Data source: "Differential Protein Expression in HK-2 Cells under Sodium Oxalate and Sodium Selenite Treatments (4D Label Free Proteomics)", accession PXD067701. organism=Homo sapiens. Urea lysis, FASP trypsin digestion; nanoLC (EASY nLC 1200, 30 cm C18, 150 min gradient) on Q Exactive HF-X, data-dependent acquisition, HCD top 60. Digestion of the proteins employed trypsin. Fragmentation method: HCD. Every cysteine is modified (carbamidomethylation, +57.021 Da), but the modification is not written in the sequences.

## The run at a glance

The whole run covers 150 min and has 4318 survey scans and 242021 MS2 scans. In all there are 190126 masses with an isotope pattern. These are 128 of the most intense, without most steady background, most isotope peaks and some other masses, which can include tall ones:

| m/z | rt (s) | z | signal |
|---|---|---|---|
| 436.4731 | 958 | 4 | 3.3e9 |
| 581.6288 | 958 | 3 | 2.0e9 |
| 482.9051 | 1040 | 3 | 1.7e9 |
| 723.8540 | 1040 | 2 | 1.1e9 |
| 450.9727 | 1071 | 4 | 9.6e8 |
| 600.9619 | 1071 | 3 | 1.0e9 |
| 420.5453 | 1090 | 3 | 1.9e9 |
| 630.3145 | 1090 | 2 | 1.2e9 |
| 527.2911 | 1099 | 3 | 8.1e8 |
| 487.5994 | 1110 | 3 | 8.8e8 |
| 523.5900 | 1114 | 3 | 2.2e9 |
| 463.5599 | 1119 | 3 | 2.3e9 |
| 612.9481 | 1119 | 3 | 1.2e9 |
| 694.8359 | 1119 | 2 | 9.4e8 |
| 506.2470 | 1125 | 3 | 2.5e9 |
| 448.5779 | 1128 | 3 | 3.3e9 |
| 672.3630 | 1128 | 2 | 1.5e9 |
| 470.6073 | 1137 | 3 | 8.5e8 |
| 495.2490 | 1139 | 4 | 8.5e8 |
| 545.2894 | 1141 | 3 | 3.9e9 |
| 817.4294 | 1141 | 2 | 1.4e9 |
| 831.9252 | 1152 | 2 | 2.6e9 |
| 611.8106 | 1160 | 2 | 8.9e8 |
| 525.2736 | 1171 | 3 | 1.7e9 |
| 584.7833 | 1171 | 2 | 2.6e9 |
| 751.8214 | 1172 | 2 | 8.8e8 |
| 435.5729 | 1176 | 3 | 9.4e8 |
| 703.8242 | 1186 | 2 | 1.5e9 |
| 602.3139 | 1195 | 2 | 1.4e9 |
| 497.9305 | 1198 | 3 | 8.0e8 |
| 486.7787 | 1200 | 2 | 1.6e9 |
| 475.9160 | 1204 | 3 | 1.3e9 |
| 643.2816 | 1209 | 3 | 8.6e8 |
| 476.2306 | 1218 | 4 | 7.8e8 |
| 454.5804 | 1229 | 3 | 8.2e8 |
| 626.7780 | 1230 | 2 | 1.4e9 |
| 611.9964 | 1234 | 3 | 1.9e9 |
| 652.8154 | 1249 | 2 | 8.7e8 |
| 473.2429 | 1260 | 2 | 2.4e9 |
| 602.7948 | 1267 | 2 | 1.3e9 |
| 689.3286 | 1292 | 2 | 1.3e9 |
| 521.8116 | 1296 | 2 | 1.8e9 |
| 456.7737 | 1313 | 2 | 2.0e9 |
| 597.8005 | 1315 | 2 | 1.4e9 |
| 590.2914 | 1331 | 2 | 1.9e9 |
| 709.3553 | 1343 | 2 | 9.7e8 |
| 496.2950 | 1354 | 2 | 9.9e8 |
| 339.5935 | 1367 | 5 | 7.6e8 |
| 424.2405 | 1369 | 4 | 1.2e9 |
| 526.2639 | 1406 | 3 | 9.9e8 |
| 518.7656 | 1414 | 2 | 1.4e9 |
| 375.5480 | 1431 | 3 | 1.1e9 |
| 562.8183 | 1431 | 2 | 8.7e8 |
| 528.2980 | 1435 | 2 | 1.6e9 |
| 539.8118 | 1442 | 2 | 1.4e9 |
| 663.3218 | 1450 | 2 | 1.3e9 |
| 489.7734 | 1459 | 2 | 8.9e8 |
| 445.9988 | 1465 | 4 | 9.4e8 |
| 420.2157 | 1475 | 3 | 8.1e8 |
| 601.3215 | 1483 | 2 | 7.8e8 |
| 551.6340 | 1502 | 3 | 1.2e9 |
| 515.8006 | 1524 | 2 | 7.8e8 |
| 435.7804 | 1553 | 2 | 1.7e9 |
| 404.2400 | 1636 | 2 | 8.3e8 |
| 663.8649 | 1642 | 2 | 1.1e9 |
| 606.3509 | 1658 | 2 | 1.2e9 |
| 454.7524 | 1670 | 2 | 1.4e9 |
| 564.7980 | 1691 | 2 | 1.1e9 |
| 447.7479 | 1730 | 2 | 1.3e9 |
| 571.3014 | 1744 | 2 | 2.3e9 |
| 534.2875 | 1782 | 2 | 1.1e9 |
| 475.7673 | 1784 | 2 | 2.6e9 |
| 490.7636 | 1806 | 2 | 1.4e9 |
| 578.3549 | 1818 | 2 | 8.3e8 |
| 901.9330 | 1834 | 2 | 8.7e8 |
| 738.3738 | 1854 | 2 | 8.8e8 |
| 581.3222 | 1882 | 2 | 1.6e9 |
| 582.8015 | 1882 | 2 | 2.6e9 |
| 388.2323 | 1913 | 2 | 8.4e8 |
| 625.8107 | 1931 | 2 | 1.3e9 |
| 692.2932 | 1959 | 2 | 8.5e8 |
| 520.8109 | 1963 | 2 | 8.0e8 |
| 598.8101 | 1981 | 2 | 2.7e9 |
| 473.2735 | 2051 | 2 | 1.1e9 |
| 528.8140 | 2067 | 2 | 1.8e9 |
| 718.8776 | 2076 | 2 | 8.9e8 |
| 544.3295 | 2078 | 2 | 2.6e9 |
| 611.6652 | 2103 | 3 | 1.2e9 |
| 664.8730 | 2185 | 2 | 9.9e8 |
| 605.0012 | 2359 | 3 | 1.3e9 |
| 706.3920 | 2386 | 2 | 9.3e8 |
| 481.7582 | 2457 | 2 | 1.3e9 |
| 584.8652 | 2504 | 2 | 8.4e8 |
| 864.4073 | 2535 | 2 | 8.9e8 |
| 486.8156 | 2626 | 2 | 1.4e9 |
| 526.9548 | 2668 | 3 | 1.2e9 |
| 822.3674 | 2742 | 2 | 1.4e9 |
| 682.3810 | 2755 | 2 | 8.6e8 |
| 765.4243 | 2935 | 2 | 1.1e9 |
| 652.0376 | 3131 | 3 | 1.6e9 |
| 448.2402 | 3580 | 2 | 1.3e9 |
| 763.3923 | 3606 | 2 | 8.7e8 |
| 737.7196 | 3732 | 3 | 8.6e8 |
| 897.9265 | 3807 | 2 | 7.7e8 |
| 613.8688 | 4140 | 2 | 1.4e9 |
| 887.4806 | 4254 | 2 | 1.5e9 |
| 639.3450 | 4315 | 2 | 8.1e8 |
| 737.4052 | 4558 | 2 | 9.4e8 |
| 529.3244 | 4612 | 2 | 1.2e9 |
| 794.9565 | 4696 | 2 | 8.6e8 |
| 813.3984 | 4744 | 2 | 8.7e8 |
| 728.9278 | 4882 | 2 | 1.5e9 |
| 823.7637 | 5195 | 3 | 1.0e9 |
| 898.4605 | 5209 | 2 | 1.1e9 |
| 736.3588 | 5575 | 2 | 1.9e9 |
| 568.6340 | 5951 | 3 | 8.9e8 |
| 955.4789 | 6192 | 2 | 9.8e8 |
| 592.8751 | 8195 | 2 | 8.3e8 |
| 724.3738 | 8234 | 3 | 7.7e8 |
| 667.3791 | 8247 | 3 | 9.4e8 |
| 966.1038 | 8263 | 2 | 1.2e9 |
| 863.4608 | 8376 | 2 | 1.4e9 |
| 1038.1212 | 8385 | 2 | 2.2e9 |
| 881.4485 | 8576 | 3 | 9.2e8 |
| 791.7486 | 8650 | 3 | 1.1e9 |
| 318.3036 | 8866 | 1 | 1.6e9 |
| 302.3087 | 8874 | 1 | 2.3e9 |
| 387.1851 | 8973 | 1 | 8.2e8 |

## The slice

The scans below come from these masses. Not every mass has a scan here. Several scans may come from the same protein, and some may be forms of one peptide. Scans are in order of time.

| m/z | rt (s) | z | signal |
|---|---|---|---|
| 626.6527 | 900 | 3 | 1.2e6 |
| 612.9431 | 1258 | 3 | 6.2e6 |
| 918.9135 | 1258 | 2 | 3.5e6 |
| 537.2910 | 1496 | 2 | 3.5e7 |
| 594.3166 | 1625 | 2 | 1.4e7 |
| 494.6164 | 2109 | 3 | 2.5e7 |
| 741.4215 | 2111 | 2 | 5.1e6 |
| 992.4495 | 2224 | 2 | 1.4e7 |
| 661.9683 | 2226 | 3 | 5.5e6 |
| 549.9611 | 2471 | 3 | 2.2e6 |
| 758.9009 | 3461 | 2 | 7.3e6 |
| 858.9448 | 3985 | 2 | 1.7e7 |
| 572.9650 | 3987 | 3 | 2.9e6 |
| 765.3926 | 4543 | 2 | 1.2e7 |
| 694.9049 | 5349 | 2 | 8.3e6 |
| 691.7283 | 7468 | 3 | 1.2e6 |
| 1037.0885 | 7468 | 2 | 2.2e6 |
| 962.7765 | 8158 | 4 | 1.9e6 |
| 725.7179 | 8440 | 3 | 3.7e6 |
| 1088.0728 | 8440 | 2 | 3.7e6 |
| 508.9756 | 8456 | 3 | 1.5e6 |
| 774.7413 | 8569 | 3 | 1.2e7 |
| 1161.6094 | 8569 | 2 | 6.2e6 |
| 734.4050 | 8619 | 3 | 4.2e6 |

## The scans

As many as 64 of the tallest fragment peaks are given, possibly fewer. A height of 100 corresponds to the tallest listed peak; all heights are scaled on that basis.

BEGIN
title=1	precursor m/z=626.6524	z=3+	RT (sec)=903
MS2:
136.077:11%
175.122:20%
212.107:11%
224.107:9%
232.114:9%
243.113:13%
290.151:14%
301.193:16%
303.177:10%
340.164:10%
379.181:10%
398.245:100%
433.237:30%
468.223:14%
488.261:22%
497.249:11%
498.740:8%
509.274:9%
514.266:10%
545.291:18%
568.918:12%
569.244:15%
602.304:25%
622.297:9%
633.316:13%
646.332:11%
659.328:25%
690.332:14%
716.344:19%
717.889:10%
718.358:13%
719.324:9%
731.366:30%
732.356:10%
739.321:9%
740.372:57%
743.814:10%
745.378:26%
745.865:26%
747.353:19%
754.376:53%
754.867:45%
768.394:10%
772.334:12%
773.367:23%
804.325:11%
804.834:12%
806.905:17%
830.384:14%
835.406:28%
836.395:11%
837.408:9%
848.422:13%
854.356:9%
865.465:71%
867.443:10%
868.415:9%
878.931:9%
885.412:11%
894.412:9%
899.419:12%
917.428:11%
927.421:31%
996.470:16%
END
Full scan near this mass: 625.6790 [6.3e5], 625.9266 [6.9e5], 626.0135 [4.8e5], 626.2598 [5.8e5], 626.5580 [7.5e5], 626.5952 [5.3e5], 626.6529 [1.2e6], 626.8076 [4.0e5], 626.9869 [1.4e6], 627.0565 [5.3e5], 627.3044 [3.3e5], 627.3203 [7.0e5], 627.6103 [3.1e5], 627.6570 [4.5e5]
Top candidate: LGTNQENQQPNQQPPGK, probability 90%
Peak assignments: y3 = 301.193 | int. QPN = 340.164 | y4 = 398.245 | y8^2 = 433.237 | int. NQQP = 468.223 | y9^2 = 497.249 | y5-NH3 = 509.274 | b5 = 514.266 | y7 = 768.394 | y8-NH3 = 848.422 | y8 = 865.465 | b8 = 885.412

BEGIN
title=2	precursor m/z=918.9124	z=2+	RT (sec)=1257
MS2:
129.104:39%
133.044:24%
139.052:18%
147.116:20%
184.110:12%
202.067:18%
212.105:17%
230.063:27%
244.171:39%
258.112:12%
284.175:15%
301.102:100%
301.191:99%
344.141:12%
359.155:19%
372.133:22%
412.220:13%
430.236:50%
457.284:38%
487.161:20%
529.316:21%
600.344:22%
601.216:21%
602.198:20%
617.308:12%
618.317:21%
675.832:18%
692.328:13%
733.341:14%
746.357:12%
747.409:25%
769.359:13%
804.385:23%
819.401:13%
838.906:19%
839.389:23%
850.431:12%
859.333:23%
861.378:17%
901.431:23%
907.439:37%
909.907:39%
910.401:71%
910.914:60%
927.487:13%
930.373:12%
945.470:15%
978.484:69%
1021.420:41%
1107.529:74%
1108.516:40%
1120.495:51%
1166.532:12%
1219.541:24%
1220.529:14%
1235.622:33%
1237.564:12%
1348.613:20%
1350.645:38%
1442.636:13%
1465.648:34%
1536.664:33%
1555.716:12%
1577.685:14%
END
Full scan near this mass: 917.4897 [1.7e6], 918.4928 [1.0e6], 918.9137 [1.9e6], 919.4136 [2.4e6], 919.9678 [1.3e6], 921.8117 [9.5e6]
Top candidate: QMTQEVVCDECPNVK, probability 99%
Peak assignments: y1-H2O = 129.104 | imm(C(cam)) = 133.044 | y1 = 147.116 | y4 = 457.284 | y5 = 617.308 | y6 = 746.357 | y7 = 861.378 | prec-H2O^2 = 909.907 | prec-NH3^2 = 910.401 | y8 = 1021.420 | y9 = 1120.495 | y10 = 1219.541 | b10 = 1220.529 | y11 = 1348.613 | y13 = 1577.685

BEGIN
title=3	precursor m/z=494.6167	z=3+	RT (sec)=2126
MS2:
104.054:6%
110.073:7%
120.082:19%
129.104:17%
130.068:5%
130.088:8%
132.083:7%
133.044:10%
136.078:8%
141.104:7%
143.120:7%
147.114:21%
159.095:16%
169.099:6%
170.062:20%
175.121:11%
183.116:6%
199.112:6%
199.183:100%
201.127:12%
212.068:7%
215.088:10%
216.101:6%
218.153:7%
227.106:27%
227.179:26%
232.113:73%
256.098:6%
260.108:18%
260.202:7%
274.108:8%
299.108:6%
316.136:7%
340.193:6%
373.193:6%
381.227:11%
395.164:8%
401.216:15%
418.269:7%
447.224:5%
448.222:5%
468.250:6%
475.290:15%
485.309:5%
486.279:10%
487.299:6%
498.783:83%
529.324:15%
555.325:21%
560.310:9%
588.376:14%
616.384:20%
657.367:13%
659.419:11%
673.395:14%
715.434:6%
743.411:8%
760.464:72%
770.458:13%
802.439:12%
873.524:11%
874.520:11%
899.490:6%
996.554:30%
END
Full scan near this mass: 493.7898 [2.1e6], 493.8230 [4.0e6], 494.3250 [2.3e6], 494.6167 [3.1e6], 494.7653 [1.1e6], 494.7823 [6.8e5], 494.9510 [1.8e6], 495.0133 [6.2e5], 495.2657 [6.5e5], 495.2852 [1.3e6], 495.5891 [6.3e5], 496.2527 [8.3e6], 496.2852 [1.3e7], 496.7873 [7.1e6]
Top candidate: CVILPEIQKPER, probability 99%
Peak assignments: a1 = 133.044 | y1 = 175.121 | a2 = 232.113 | b2 = 260.108 | b3 = 373.193 | y3 = 401.216 | int. PEIQ = 468.250 | b4 = 486.279 | y8^2 = 498.783 | y9^2 = 555.325 | y5 = 657.367 | y6 = 770.458 | y7 = 899.490 | y8 = 996.554

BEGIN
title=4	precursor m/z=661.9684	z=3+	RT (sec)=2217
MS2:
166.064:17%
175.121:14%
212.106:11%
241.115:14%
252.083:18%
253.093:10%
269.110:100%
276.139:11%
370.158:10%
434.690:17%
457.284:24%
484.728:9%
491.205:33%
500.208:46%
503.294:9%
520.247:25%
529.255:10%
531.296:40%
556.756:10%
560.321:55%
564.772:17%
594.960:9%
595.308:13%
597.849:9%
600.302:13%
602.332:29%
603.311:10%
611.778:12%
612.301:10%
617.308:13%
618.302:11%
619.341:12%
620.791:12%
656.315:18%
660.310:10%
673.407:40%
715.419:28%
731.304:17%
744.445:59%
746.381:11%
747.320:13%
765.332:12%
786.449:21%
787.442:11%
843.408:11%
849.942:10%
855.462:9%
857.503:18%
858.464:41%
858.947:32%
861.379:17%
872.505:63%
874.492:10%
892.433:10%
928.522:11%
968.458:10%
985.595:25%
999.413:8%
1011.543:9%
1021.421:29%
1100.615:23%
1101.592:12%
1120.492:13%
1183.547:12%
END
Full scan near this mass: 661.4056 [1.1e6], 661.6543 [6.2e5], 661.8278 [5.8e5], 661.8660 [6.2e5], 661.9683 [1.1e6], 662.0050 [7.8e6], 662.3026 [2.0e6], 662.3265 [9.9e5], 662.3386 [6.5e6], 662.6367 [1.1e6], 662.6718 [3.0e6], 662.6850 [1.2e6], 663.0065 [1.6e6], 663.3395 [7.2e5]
Against scan 2, this peptide measures about 147.07 Da heavier. Shared peaks include scan 2's y4, y5, y7, y8 and y9.
Top candidate: FQMTQEVVCDECPNVK, probability 90%
Peak assignments: b2 = 276.139 | y4 = 457.284 | b4-NH3 = 491.205 | y5 = 617.308 | b6-H2O = 747.320 | b6 = 765.332 | y7 = 861.379 | y8 = 1021.421 | y9 = 1120.492
Apparently also in the isolation window: MHTTFEHDIQALGTQVR [z=3] - y1 = 175.121 | b2 = 269.110 | b3 = 370.158 | y5 = 560.321 | y6 = 673.407 | y7 = 744.445 | y8 = 872.505 | y9 = 985.595 | b8 = 999.413 | y10 = 1100.615

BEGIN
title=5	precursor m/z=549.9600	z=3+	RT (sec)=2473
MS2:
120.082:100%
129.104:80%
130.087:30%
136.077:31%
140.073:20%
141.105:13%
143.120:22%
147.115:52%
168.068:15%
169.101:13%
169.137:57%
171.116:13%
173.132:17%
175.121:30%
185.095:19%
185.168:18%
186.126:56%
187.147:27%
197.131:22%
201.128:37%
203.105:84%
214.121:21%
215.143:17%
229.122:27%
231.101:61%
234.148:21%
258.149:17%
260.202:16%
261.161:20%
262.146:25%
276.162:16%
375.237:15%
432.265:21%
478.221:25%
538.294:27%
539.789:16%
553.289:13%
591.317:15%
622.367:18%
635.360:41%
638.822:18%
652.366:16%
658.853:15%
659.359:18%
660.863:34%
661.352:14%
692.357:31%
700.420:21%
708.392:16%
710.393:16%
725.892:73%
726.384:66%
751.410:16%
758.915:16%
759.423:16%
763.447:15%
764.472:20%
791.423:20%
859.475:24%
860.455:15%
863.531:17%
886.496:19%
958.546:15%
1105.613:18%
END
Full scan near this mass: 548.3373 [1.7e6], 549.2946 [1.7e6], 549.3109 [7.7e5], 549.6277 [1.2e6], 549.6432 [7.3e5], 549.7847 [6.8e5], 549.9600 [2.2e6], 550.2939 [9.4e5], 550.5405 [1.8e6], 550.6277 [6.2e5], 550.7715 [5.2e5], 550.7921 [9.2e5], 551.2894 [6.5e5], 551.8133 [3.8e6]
Top candidate: MPVAEDEIKPYISR, probability 90%
Peak assignments: imm(Y) = 136.077 | y1 = 175.121 | y2 = 262.146 | y3 = 375.237 | y4 = 538.294 | y5 = 635.360 | y13^2 = 758.915 | y6 = 763.447

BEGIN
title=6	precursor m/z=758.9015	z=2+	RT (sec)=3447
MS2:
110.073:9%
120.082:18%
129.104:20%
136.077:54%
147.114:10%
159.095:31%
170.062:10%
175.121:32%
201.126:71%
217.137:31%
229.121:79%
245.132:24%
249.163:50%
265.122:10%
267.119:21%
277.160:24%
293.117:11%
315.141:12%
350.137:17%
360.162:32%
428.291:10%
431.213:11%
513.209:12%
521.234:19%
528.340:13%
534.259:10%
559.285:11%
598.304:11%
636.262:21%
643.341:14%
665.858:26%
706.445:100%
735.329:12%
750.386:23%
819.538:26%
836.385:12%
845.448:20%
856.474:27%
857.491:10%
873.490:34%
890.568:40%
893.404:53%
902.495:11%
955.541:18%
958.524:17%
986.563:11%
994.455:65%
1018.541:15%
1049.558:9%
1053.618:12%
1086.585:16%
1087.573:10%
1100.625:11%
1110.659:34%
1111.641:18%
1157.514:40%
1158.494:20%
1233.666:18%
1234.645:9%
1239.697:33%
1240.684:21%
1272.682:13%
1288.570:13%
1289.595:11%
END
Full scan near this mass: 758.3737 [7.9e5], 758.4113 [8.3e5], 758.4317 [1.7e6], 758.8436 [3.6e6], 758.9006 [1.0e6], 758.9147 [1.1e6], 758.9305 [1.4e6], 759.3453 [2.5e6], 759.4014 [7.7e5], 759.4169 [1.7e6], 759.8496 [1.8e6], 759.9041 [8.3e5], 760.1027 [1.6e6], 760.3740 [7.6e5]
Top candidate: WPFMVVNDAGRPK, probability 90%
Peak assignments: imm(F) = 120.082 | y1-H2O = 129.104 | y1 = 147.114 | a1 = 159.095 | b3 = 431.213 | y12^2 = 665.858 | prec-NH3^2 = 750.386 | y8 = 856.474 | y9 = 955.541 | y10 = 1086.585 | y11 = 1233.666

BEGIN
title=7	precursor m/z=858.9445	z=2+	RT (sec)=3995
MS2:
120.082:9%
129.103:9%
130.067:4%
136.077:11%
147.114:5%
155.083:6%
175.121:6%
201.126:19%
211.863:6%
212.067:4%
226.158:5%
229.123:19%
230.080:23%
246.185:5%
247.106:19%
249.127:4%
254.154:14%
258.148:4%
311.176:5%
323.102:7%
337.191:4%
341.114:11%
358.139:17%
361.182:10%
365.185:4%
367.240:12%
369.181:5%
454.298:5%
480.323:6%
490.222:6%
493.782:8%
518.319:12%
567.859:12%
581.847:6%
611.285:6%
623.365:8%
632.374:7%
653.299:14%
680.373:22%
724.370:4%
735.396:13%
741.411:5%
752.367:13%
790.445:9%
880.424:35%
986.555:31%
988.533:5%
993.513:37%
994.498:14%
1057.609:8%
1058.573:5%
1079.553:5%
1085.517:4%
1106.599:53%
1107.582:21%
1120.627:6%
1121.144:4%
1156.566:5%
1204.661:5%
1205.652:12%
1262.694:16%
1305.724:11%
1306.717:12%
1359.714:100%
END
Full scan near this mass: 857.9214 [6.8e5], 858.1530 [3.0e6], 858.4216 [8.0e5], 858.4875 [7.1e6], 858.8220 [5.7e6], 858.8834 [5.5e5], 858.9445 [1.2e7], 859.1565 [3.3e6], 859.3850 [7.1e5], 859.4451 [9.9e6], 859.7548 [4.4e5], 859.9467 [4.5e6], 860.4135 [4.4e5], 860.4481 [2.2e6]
Top candidate: DNQPGVLIQVYEGER, probability 99%
Peak assignments: imm(Y) = 136.077 | int. PG = 155.083 | y1 = 175.121 | b2-H2O = 212.067 | b2 = 230.080 | int. PGV = 254.154 | b3-NH3 = 341.114 | b3 = 358.139 | y3 = 361.182 | int. PGVL = 367.240 | int. PGVLI = 480.323 | y4 = 490.222 | b6 = 611.285 | y5 = 653.299 | y12^2 = 680.373 | b7 = 724.370 | y13-H2O^2 = 735.396 | y6 = 752.367 | y7 = 880.424 | y8 = 993.513 | y9 = 1106.599 | y10 = 1205.652 | y11 = 1262.694 | y12 = 1359.714

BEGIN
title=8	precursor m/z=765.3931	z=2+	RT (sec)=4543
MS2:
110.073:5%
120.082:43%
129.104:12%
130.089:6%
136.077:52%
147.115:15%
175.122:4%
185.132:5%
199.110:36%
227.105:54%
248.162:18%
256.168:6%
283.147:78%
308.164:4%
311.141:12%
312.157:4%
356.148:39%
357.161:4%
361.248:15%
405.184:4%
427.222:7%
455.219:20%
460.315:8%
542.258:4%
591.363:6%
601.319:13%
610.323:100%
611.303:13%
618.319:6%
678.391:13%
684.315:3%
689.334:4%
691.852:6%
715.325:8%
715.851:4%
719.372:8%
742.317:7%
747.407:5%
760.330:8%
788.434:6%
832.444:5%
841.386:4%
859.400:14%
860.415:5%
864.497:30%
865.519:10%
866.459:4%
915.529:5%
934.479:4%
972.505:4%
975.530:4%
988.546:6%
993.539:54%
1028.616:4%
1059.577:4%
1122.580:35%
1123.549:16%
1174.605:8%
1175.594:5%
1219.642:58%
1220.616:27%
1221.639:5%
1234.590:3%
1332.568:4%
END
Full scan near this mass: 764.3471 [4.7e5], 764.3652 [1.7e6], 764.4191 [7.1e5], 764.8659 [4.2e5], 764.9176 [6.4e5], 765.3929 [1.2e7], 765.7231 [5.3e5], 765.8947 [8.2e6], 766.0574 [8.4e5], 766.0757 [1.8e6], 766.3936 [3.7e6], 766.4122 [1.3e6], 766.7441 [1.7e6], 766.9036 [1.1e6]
Top candidate: FYPEEVSSMVLTK, probability 99%
Peak assignments: imm(F) = 120.082 | y1-H2O = 129.104 | y1-NH3 = 130.089 | imm(Y) = 136.077 | y1 = 147.115 | int. PE-CO = 199.110 | int. PE = 227.105 | y2 = 248.162 | a2 = 283.147 | b2 = 311.141 | int. PEE = 356.148 | y3 = 361.248 | int. VSSM = 405.184 | int. PEEV = 455.219 | y4 = 460.315 | y5 = 591.363 | y11-H2O^2 = 601.319 | y11^2 = 610.323 | y6 = 678.391 | y12^2 = 691.852 | y7-H2O = 747.407 | y8 = 864.497 | y9-H2O = 975.530 | y9 = 993.539 | y10 = 1122.580 | y11 = 1219.642

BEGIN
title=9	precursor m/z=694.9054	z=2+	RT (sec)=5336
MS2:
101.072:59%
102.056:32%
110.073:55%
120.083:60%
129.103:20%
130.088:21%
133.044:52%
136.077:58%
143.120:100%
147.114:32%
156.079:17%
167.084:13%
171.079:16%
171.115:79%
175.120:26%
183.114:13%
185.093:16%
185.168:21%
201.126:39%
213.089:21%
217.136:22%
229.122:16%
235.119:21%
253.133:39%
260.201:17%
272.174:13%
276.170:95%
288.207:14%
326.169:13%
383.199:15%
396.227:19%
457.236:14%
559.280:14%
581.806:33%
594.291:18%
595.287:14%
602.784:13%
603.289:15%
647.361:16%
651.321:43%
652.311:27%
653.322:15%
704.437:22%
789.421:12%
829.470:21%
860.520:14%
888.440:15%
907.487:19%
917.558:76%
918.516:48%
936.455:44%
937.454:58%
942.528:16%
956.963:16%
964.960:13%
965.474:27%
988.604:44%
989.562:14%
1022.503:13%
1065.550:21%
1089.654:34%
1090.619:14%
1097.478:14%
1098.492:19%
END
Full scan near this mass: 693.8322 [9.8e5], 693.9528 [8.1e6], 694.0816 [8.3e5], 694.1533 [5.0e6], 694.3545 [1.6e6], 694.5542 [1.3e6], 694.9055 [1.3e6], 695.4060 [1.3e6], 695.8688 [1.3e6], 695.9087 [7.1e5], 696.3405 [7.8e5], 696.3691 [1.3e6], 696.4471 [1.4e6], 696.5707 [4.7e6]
Top candidate: GIETAGGVMTVLIK, probability 99%
Peak assignments: imm(E) = 102.056 | y1-H2O = 129.103 | y1-NH3 = 130.088 | a2 = 143.120 | y1 = 147.114 | b2 = 171.115 | y2 = 260.201 | b4-H2O = 383.199 | y6 = 704.437 | y8 = 860.520 | y9 = 917.558 | y10 = 988.604 | y11 = 1089.654

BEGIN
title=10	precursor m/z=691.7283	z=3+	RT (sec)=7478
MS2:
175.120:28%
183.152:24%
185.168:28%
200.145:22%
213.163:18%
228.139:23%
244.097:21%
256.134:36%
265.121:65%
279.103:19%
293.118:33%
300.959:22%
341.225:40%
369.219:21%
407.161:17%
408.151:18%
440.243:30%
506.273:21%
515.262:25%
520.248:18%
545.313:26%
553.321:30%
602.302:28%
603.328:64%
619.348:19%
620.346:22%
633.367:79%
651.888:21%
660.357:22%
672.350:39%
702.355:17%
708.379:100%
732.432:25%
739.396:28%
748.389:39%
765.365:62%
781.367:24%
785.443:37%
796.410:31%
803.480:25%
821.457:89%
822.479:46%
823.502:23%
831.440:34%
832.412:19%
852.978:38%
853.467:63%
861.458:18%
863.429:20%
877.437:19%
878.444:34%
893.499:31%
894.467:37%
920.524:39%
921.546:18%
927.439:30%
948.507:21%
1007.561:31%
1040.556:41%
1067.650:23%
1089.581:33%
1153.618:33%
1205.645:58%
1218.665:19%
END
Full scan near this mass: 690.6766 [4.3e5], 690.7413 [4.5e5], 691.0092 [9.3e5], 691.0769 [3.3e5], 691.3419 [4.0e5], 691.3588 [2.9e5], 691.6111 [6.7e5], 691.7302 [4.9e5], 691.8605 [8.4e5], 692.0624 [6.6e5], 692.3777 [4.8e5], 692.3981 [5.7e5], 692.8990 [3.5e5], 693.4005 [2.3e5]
Top candidate: TGPLPPGPPPEIVIYQELR, probability 99%
Peak assignments: y1 = 175.120 | a3 = 228.139 | b3 = 256.134 | a4 = 341.225 | b4 = 369.219 | y4 = 545.313 | b7 = 620.346 | int. PPPEIV = 633.367 | y5 = 708.379 | y6 = 821.457 | y15^2 = 852.978 | b10-H2O = 893.499 | y7 = 920.524 | b11 = 1040.556 | b12 = 1153.618

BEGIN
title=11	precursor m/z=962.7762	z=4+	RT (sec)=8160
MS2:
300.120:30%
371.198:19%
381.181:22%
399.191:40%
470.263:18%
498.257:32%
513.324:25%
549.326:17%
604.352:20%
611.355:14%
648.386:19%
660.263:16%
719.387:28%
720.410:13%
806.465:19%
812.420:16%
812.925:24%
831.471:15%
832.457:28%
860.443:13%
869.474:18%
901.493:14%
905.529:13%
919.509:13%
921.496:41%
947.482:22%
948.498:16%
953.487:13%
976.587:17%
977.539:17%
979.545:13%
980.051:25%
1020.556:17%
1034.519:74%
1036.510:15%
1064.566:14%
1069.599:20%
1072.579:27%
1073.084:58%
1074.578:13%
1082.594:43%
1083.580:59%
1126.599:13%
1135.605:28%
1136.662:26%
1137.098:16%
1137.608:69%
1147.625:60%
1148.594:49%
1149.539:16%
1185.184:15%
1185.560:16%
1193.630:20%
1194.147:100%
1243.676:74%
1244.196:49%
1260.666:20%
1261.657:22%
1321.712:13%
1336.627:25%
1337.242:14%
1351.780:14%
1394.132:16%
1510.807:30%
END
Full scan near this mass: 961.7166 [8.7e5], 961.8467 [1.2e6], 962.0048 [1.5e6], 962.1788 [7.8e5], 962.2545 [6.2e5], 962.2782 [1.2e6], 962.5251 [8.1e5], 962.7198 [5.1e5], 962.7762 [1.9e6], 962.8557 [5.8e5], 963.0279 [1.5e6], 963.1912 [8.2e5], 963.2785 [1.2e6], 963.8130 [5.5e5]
Top candidate: unassigned

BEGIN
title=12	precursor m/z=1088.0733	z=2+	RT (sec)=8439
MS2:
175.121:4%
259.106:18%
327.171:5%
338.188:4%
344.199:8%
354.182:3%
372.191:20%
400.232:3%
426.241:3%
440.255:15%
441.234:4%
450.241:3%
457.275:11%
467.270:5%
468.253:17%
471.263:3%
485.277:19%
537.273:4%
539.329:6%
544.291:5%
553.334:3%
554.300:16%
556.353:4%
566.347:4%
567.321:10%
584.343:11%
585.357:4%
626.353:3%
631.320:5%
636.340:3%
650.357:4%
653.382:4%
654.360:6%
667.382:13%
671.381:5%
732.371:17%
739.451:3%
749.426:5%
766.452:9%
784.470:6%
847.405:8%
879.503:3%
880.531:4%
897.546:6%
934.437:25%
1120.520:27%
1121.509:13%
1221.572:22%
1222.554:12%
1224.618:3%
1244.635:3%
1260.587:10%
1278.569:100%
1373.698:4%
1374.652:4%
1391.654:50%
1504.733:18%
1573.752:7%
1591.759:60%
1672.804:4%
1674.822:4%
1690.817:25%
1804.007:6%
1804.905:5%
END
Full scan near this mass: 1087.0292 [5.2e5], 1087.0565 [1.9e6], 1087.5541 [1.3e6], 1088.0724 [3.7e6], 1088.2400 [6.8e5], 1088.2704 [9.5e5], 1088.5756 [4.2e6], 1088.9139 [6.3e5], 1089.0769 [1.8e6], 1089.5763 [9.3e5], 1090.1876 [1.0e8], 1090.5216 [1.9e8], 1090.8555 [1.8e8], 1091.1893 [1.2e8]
Top candidate: SGNLLVSLLGTWSDTSSGGPAR, probability 99%
Peak assignments: y1 = 175.121 | b3 = 259.106 | a4 = 344.199 | b4-H2O = 354.182 | b4 = 372.191 | y4 = 400.232 | b5-H2O = 467.270 | b5-NH3 = 468.253 | b5 = 485.277 | y6 = 544.291 | a6 = 556.353 | b6-NH3 = 567.321 | b6 = 584.343 | y7 = 631.320 | b7-NH3 = 654.360 | b7 = 671.381 | y8 = 732.371 | b8-H2O = 766.452 | b8 = 784.470 | y9 = 847.405 | b9-NH3 = 880.531 | b9 = 897.546 | y10 = 934.437 | y11 = 1120.520 | y12 = 1221.572 | y13-H2O = 1260.587 | y13 = 1278.569 | y14-NH3 = 1374.652 | y14 = 1391.654 | y15 = 1504.733 | y16-H2O = 1573.752 | y16 = 1591.759 | y17-H2O = 1672.804 | y17 = 1690.817

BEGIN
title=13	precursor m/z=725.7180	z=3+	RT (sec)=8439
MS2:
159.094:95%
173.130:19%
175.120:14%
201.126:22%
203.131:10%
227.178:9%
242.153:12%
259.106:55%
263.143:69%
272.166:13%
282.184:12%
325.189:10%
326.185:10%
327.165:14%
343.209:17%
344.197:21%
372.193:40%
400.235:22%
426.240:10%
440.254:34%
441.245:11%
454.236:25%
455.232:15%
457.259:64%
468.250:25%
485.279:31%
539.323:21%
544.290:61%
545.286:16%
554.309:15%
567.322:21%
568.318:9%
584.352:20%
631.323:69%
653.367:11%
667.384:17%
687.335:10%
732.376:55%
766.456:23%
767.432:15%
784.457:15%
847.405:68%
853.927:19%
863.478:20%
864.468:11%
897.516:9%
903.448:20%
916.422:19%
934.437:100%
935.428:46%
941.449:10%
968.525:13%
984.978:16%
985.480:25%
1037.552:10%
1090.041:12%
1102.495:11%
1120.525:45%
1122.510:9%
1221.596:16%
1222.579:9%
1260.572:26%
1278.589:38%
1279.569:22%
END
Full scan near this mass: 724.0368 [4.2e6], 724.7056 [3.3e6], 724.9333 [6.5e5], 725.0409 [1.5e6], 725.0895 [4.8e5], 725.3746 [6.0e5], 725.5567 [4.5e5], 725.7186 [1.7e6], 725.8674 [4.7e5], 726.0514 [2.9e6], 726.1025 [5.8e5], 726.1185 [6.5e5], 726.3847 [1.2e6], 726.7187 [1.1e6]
The same neutral mass as scan 12, at another charge and at about the same time. Shared peaks include that scan's y4, y6, y7, y8, y9, y10, y11 and y13.
Top candidate: SGNLLVSLLGTWSDTSSGGPAR, probability 99%
Peak assignments: imm(W) = 159.094 | int. SL-CO = 173.130 | y1 = 175.120 | int. SL = 201.126 | int. LL = 227.178 | b3 = 259.106 | int. LGT = 272.166 | y3-NH3 = 326.185 | y3 = 343.209 | a4 = 344.197 | b4 = 372.193 | y4 = 400.235 | y5 = 457.259 | b5-NH3 = 468.250 | b5 = 485.279 | y6 = 544.290 | b6-NH3 = 567.322 | b6 = 584.352 | y7 = 631.323 | b7-H2O = 653.367 | y14-H2O^2 = 687.335 | y8 = 732.376 | b8-H2O = 766.456 | b8-NH3 = 767.432 | b8 = 784.457 | y9 = 847.405 | y10-H2O = 916.422 | y10 = 934.437 | y11-H2O = 1102.495 | y11 = 1120.525 | y13-H2O = 1260.572 | y13 = 1278.589

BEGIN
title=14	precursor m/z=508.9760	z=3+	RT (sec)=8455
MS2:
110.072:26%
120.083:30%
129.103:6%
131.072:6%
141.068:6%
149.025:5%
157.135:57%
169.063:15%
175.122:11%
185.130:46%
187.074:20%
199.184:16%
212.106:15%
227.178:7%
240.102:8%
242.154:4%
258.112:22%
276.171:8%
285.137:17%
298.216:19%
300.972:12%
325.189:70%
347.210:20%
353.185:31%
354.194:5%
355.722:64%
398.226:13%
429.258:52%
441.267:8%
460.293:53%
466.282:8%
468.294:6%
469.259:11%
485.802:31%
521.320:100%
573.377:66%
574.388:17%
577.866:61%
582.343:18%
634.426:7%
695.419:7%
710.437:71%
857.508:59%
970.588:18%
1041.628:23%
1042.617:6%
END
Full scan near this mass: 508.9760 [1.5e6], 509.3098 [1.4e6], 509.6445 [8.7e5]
Top candidate: EGAIIALFHLLATR, probability 99%
Peak assignments: imm(H) = 110.072 | imm(F) = 120.083 | int. AI-CO = 157.135 | b2-H2O = 169.063 | y1 = 175.122 | int. AI = 185.130 | b2 = 187.074 | int. II-CO = 199.184 | int. II = 227.178 | b3-H2O = 240.102 | int. GAI = 242.154 | b3 = 258.112 | y2 = 276.171 | int. FH = 285.137 | int. AII = 298.216 | y3 = 347.210 | b4-H2O = 353.185 | y6^2 = 355.722 | int. LFH = 398.226 | y7^2 = 429.258 | y4 = 460.293 | int. ALFH = 469.259 | y8^2 = 485.802 | y9^2 = 521.320 | y5 = 573.377 | y10^2 = 577.866 | y6 = 710.437 | y7 = 857.508 | y8 = 970.588 | y9 = 1041.628

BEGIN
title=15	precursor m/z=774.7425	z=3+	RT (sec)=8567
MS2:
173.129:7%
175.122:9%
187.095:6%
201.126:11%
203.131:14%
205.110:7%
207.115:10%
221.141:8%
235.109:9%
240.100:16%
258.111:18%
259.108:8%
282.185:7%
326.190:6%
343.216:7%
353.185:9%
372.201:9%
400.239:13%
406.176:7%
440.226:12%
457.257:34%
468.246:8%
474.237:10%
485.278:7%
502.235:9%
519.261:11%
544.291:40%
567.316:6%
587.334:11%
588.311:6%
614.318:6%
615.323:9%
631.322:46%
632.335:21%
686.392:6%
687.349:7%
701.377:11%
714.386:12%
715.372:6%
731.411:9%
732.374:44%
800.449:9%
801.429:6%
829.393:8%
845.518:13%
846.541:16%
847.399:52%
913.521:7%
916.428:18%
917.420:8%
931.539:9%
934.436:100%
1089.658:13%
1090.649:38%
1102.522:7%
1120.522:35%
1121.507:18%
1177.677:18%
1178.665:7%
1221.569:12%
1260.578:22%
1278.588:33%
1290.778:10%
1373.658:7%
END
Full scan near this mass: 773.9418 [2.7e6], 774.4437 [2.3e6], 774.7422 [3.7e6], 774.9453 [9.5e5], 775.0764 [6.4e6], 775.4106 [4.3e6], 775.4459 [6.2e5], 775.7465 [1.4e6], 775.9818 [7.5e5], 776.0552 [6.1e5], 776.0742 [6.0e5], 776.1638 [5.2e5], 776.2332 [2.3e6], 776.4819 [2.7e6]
Against scan 13, the neutral mass is about 147.07 Da heavier. Recurring here: scan 13's y5, y6, y7, y8, y9, y10, y11 and y13. Shifted by that mass: scan 13's b3 to 406.176 (b4 here), b4 to 519.261 (b5 here), b6 to 731.411 (b7 here), b8 to 931.539 (b9 here).
Top candidate: FSGNLLVSLLGTWSDTSSGGPAR, probability 99%
Peak assignments: int. SL-CO = 173.129 | y1 = 175.122 | int. SL = 201.126 | a2 = 207.115 | b2 = 235.109 | int. SGN = 259.108 | y3-NH3 = 326.190 | y3 = 343.216 | y4 = 400.239 | b4 = 406.176 | y5-NH3 = 440.226 | y5 = 457.257 | b5-NH3 = 502.235 | b5 = 519.261 | y6 = 544.291 | b6-NH3 = 615.323 | y7 = 631.322 | b6 = 632.335 | b7-NH3 = 714.386 | b7 = 731.411 | y8 = 732.374 | b8-H2O = 800.449 | b8-NH3 = 801.429 | y9-H2O = 829.393 | y9 = 847.399 | b9-H2O = 913.521 | y10-H2O = 916.428 | y10-NH3 = 917.420 | b9 = 931.539 | y10 = 934.436 | y11-H2O = 1102.522 | y11 = 1120.522 | y12 = 1221.569 | y13-H2O = 1260.578 | y13 = 1278.588 | y14-H2O = 1373.658

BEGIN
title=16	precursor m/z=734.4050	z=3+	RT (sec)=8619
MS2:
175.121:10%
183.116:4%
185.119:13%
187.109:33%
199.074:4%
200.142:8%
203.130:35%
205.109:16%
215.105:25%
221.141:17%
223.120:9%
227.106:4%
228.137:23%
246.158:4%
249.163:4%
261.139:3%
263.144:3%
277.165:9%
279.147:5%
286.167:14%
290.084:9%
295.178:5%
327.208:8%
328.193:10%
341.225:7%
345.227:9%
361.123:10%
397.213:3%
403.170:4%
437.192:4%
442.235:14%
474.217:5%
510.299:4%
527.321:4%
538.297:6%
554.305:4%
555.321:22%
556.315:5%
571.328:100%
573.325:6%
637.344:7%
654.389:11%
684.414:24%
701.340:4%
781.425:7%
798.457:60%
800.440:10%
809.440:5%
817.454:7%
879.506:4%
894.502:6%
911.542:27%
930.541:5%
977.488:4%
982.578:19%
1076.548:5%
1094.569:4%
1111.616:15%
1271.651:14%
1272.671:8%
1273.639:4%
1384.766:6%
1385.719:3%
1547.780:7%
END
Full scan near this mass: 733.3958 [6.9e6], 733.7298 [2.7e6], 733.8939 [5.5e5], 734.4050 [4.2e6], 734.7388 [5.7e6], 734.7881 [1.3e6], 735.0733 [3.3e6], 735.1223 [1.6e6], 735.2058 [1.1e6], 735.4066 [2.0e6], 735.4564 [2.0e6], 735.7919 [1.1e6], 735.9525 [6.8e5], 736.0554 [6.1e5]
Top candidate: DVLNLVYLCEALNLPEVAR, probability 99%
Peak assignments: y1 = 175.121 | a2 = 187.109 | int. LN-CO = 200.142 | b2 = 215.105 | int. PE = 227.106 | int. LN = 228.137 | y2 = 246.158 | int. VY = 263.144 | y5-H2O^2 = 277.165 | y5^2 = 286.167 | int. CE = 290.084 | int. VLN = 327.208 | b3 = 328.193 | int. LNL = 341.225 | y3 = 345.227 | int. CEA = 361.123 | int. PEVA = 397.213 | int. LCE = 403.170 | int. YLC = 437.192 | b4 = 442.235 | a5 = 527.321 | b5-NH3 = 538.297 | y5-NH3 = 554.305 | b5 = 555.321 | y10^2 = 556.315 | y5 = 571.328 | b6 = 654.389 | y6 = 684.414 | y7-NH3 = 781.425 | y7 = 798.457 | b7-NH3 = 800.440 | b7 = 817.454 | y8-NH3 = 894.502 | y8 = 911.542 | b8 = 930.541 | y9 = 982.578 | y10 = 1111.616 | y11 = 1271.651 | b11-NH3 = 1273.639 | b12-H2O = 1385.719

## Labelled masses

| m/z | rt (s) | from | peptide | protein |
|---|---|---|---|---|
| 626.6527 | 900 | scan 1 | LGTNQENQQPNQQPPGK | KIF20A |
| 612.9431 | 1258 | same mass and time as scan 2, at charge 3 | QMTQEVVCDECPNVK | DNAJB11 |
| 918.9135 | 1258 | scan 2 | QMTQEVVCDECPNVK | DNAJB11 |
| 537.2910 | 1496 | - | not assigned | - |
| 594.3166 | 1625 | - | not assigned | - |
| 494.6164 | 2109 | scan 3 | CVILPEIQKPER | SEC61A1 |
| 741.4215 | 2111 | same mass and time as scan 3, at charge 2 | CVILPEIQKPER | SEC61A1 |
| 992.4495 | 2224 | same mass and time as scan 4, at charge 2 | FQMTQEVVCDECPNVK | DNAJB11 |
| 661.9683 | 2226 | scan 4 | FQMTQEVVCDECPNVK | DNAJB11 |
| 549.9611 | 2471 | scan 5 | MPVAEDEIKPYISR | COL4A2 |
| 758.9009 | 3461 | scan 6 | WPFMVVNDAGRPK | HSPA8 |
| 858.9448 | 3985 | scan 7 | DNQPGVLIQVYEGER | HSPA8 (or a close relative) |
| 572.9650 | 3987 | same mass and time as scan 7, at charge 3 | DNQPGVLIQVYEGER | HSPA8 (or a close relative) |
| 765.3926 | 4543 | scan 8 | FYPEEVSSMVLTK | HSPA8 |
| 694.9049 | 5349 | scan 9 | GIETAGGVMTVLIK | HSPA8 |
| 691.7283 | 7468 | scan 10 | TGPLPPGPPPEIVIYQELR | PTGR1 |
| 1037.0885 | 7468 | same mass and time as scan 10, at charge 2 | TGPLPPGPPPEIVIYQELR | PTGR1 |
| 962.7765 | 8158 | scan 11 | not assigned | - |
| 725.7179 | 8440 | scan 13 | SGNLLVSLLGTWSDTSSGGPAR | SEC61A1 |
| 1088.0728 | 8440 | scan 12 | SGNLLVSLLGTWSDTSSGGPAR | SEC61A1 |
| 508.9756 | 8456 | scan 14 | EGAIIALFHLLATR | SEC61A1 |
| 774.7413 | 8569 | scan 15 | FSGNLLVSLLGTWSDTSSGGPAR | SEC61A1 |
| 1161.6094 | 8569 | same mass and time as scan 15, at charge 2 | FSGNLLVSLLGTWSDTSSGGPAR | SEC61A1 |
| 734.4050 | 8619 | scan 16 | DVLNLVYLCEALNLPEVAR | UGDH |

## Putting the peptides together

- Scans 2 and 4: 2 peptides of DnaJ homolog subfamily B member 11 (DNAJB11, Q9UBS4). These scans cover residues 185-200 of its 358 residues.
- Scans 3, 12, 13, 14 and 15: 4 peptides of Protein transport protein Sec61 subunit alpha isoform 1 (SEC61A1, P61619). These scans cover residues 13-24, 210-223 and 312-334 of its 476 residues.
- Scans 6, 7, 8 and 9: 4 peptides of Heat shock cognate 71 kDa protein (HSPA8, P11142). These scans cover residues 90-102, 114-126, 402-415 and 433-447 of its 646 residues. 1 of the peptides could also come from a close relative.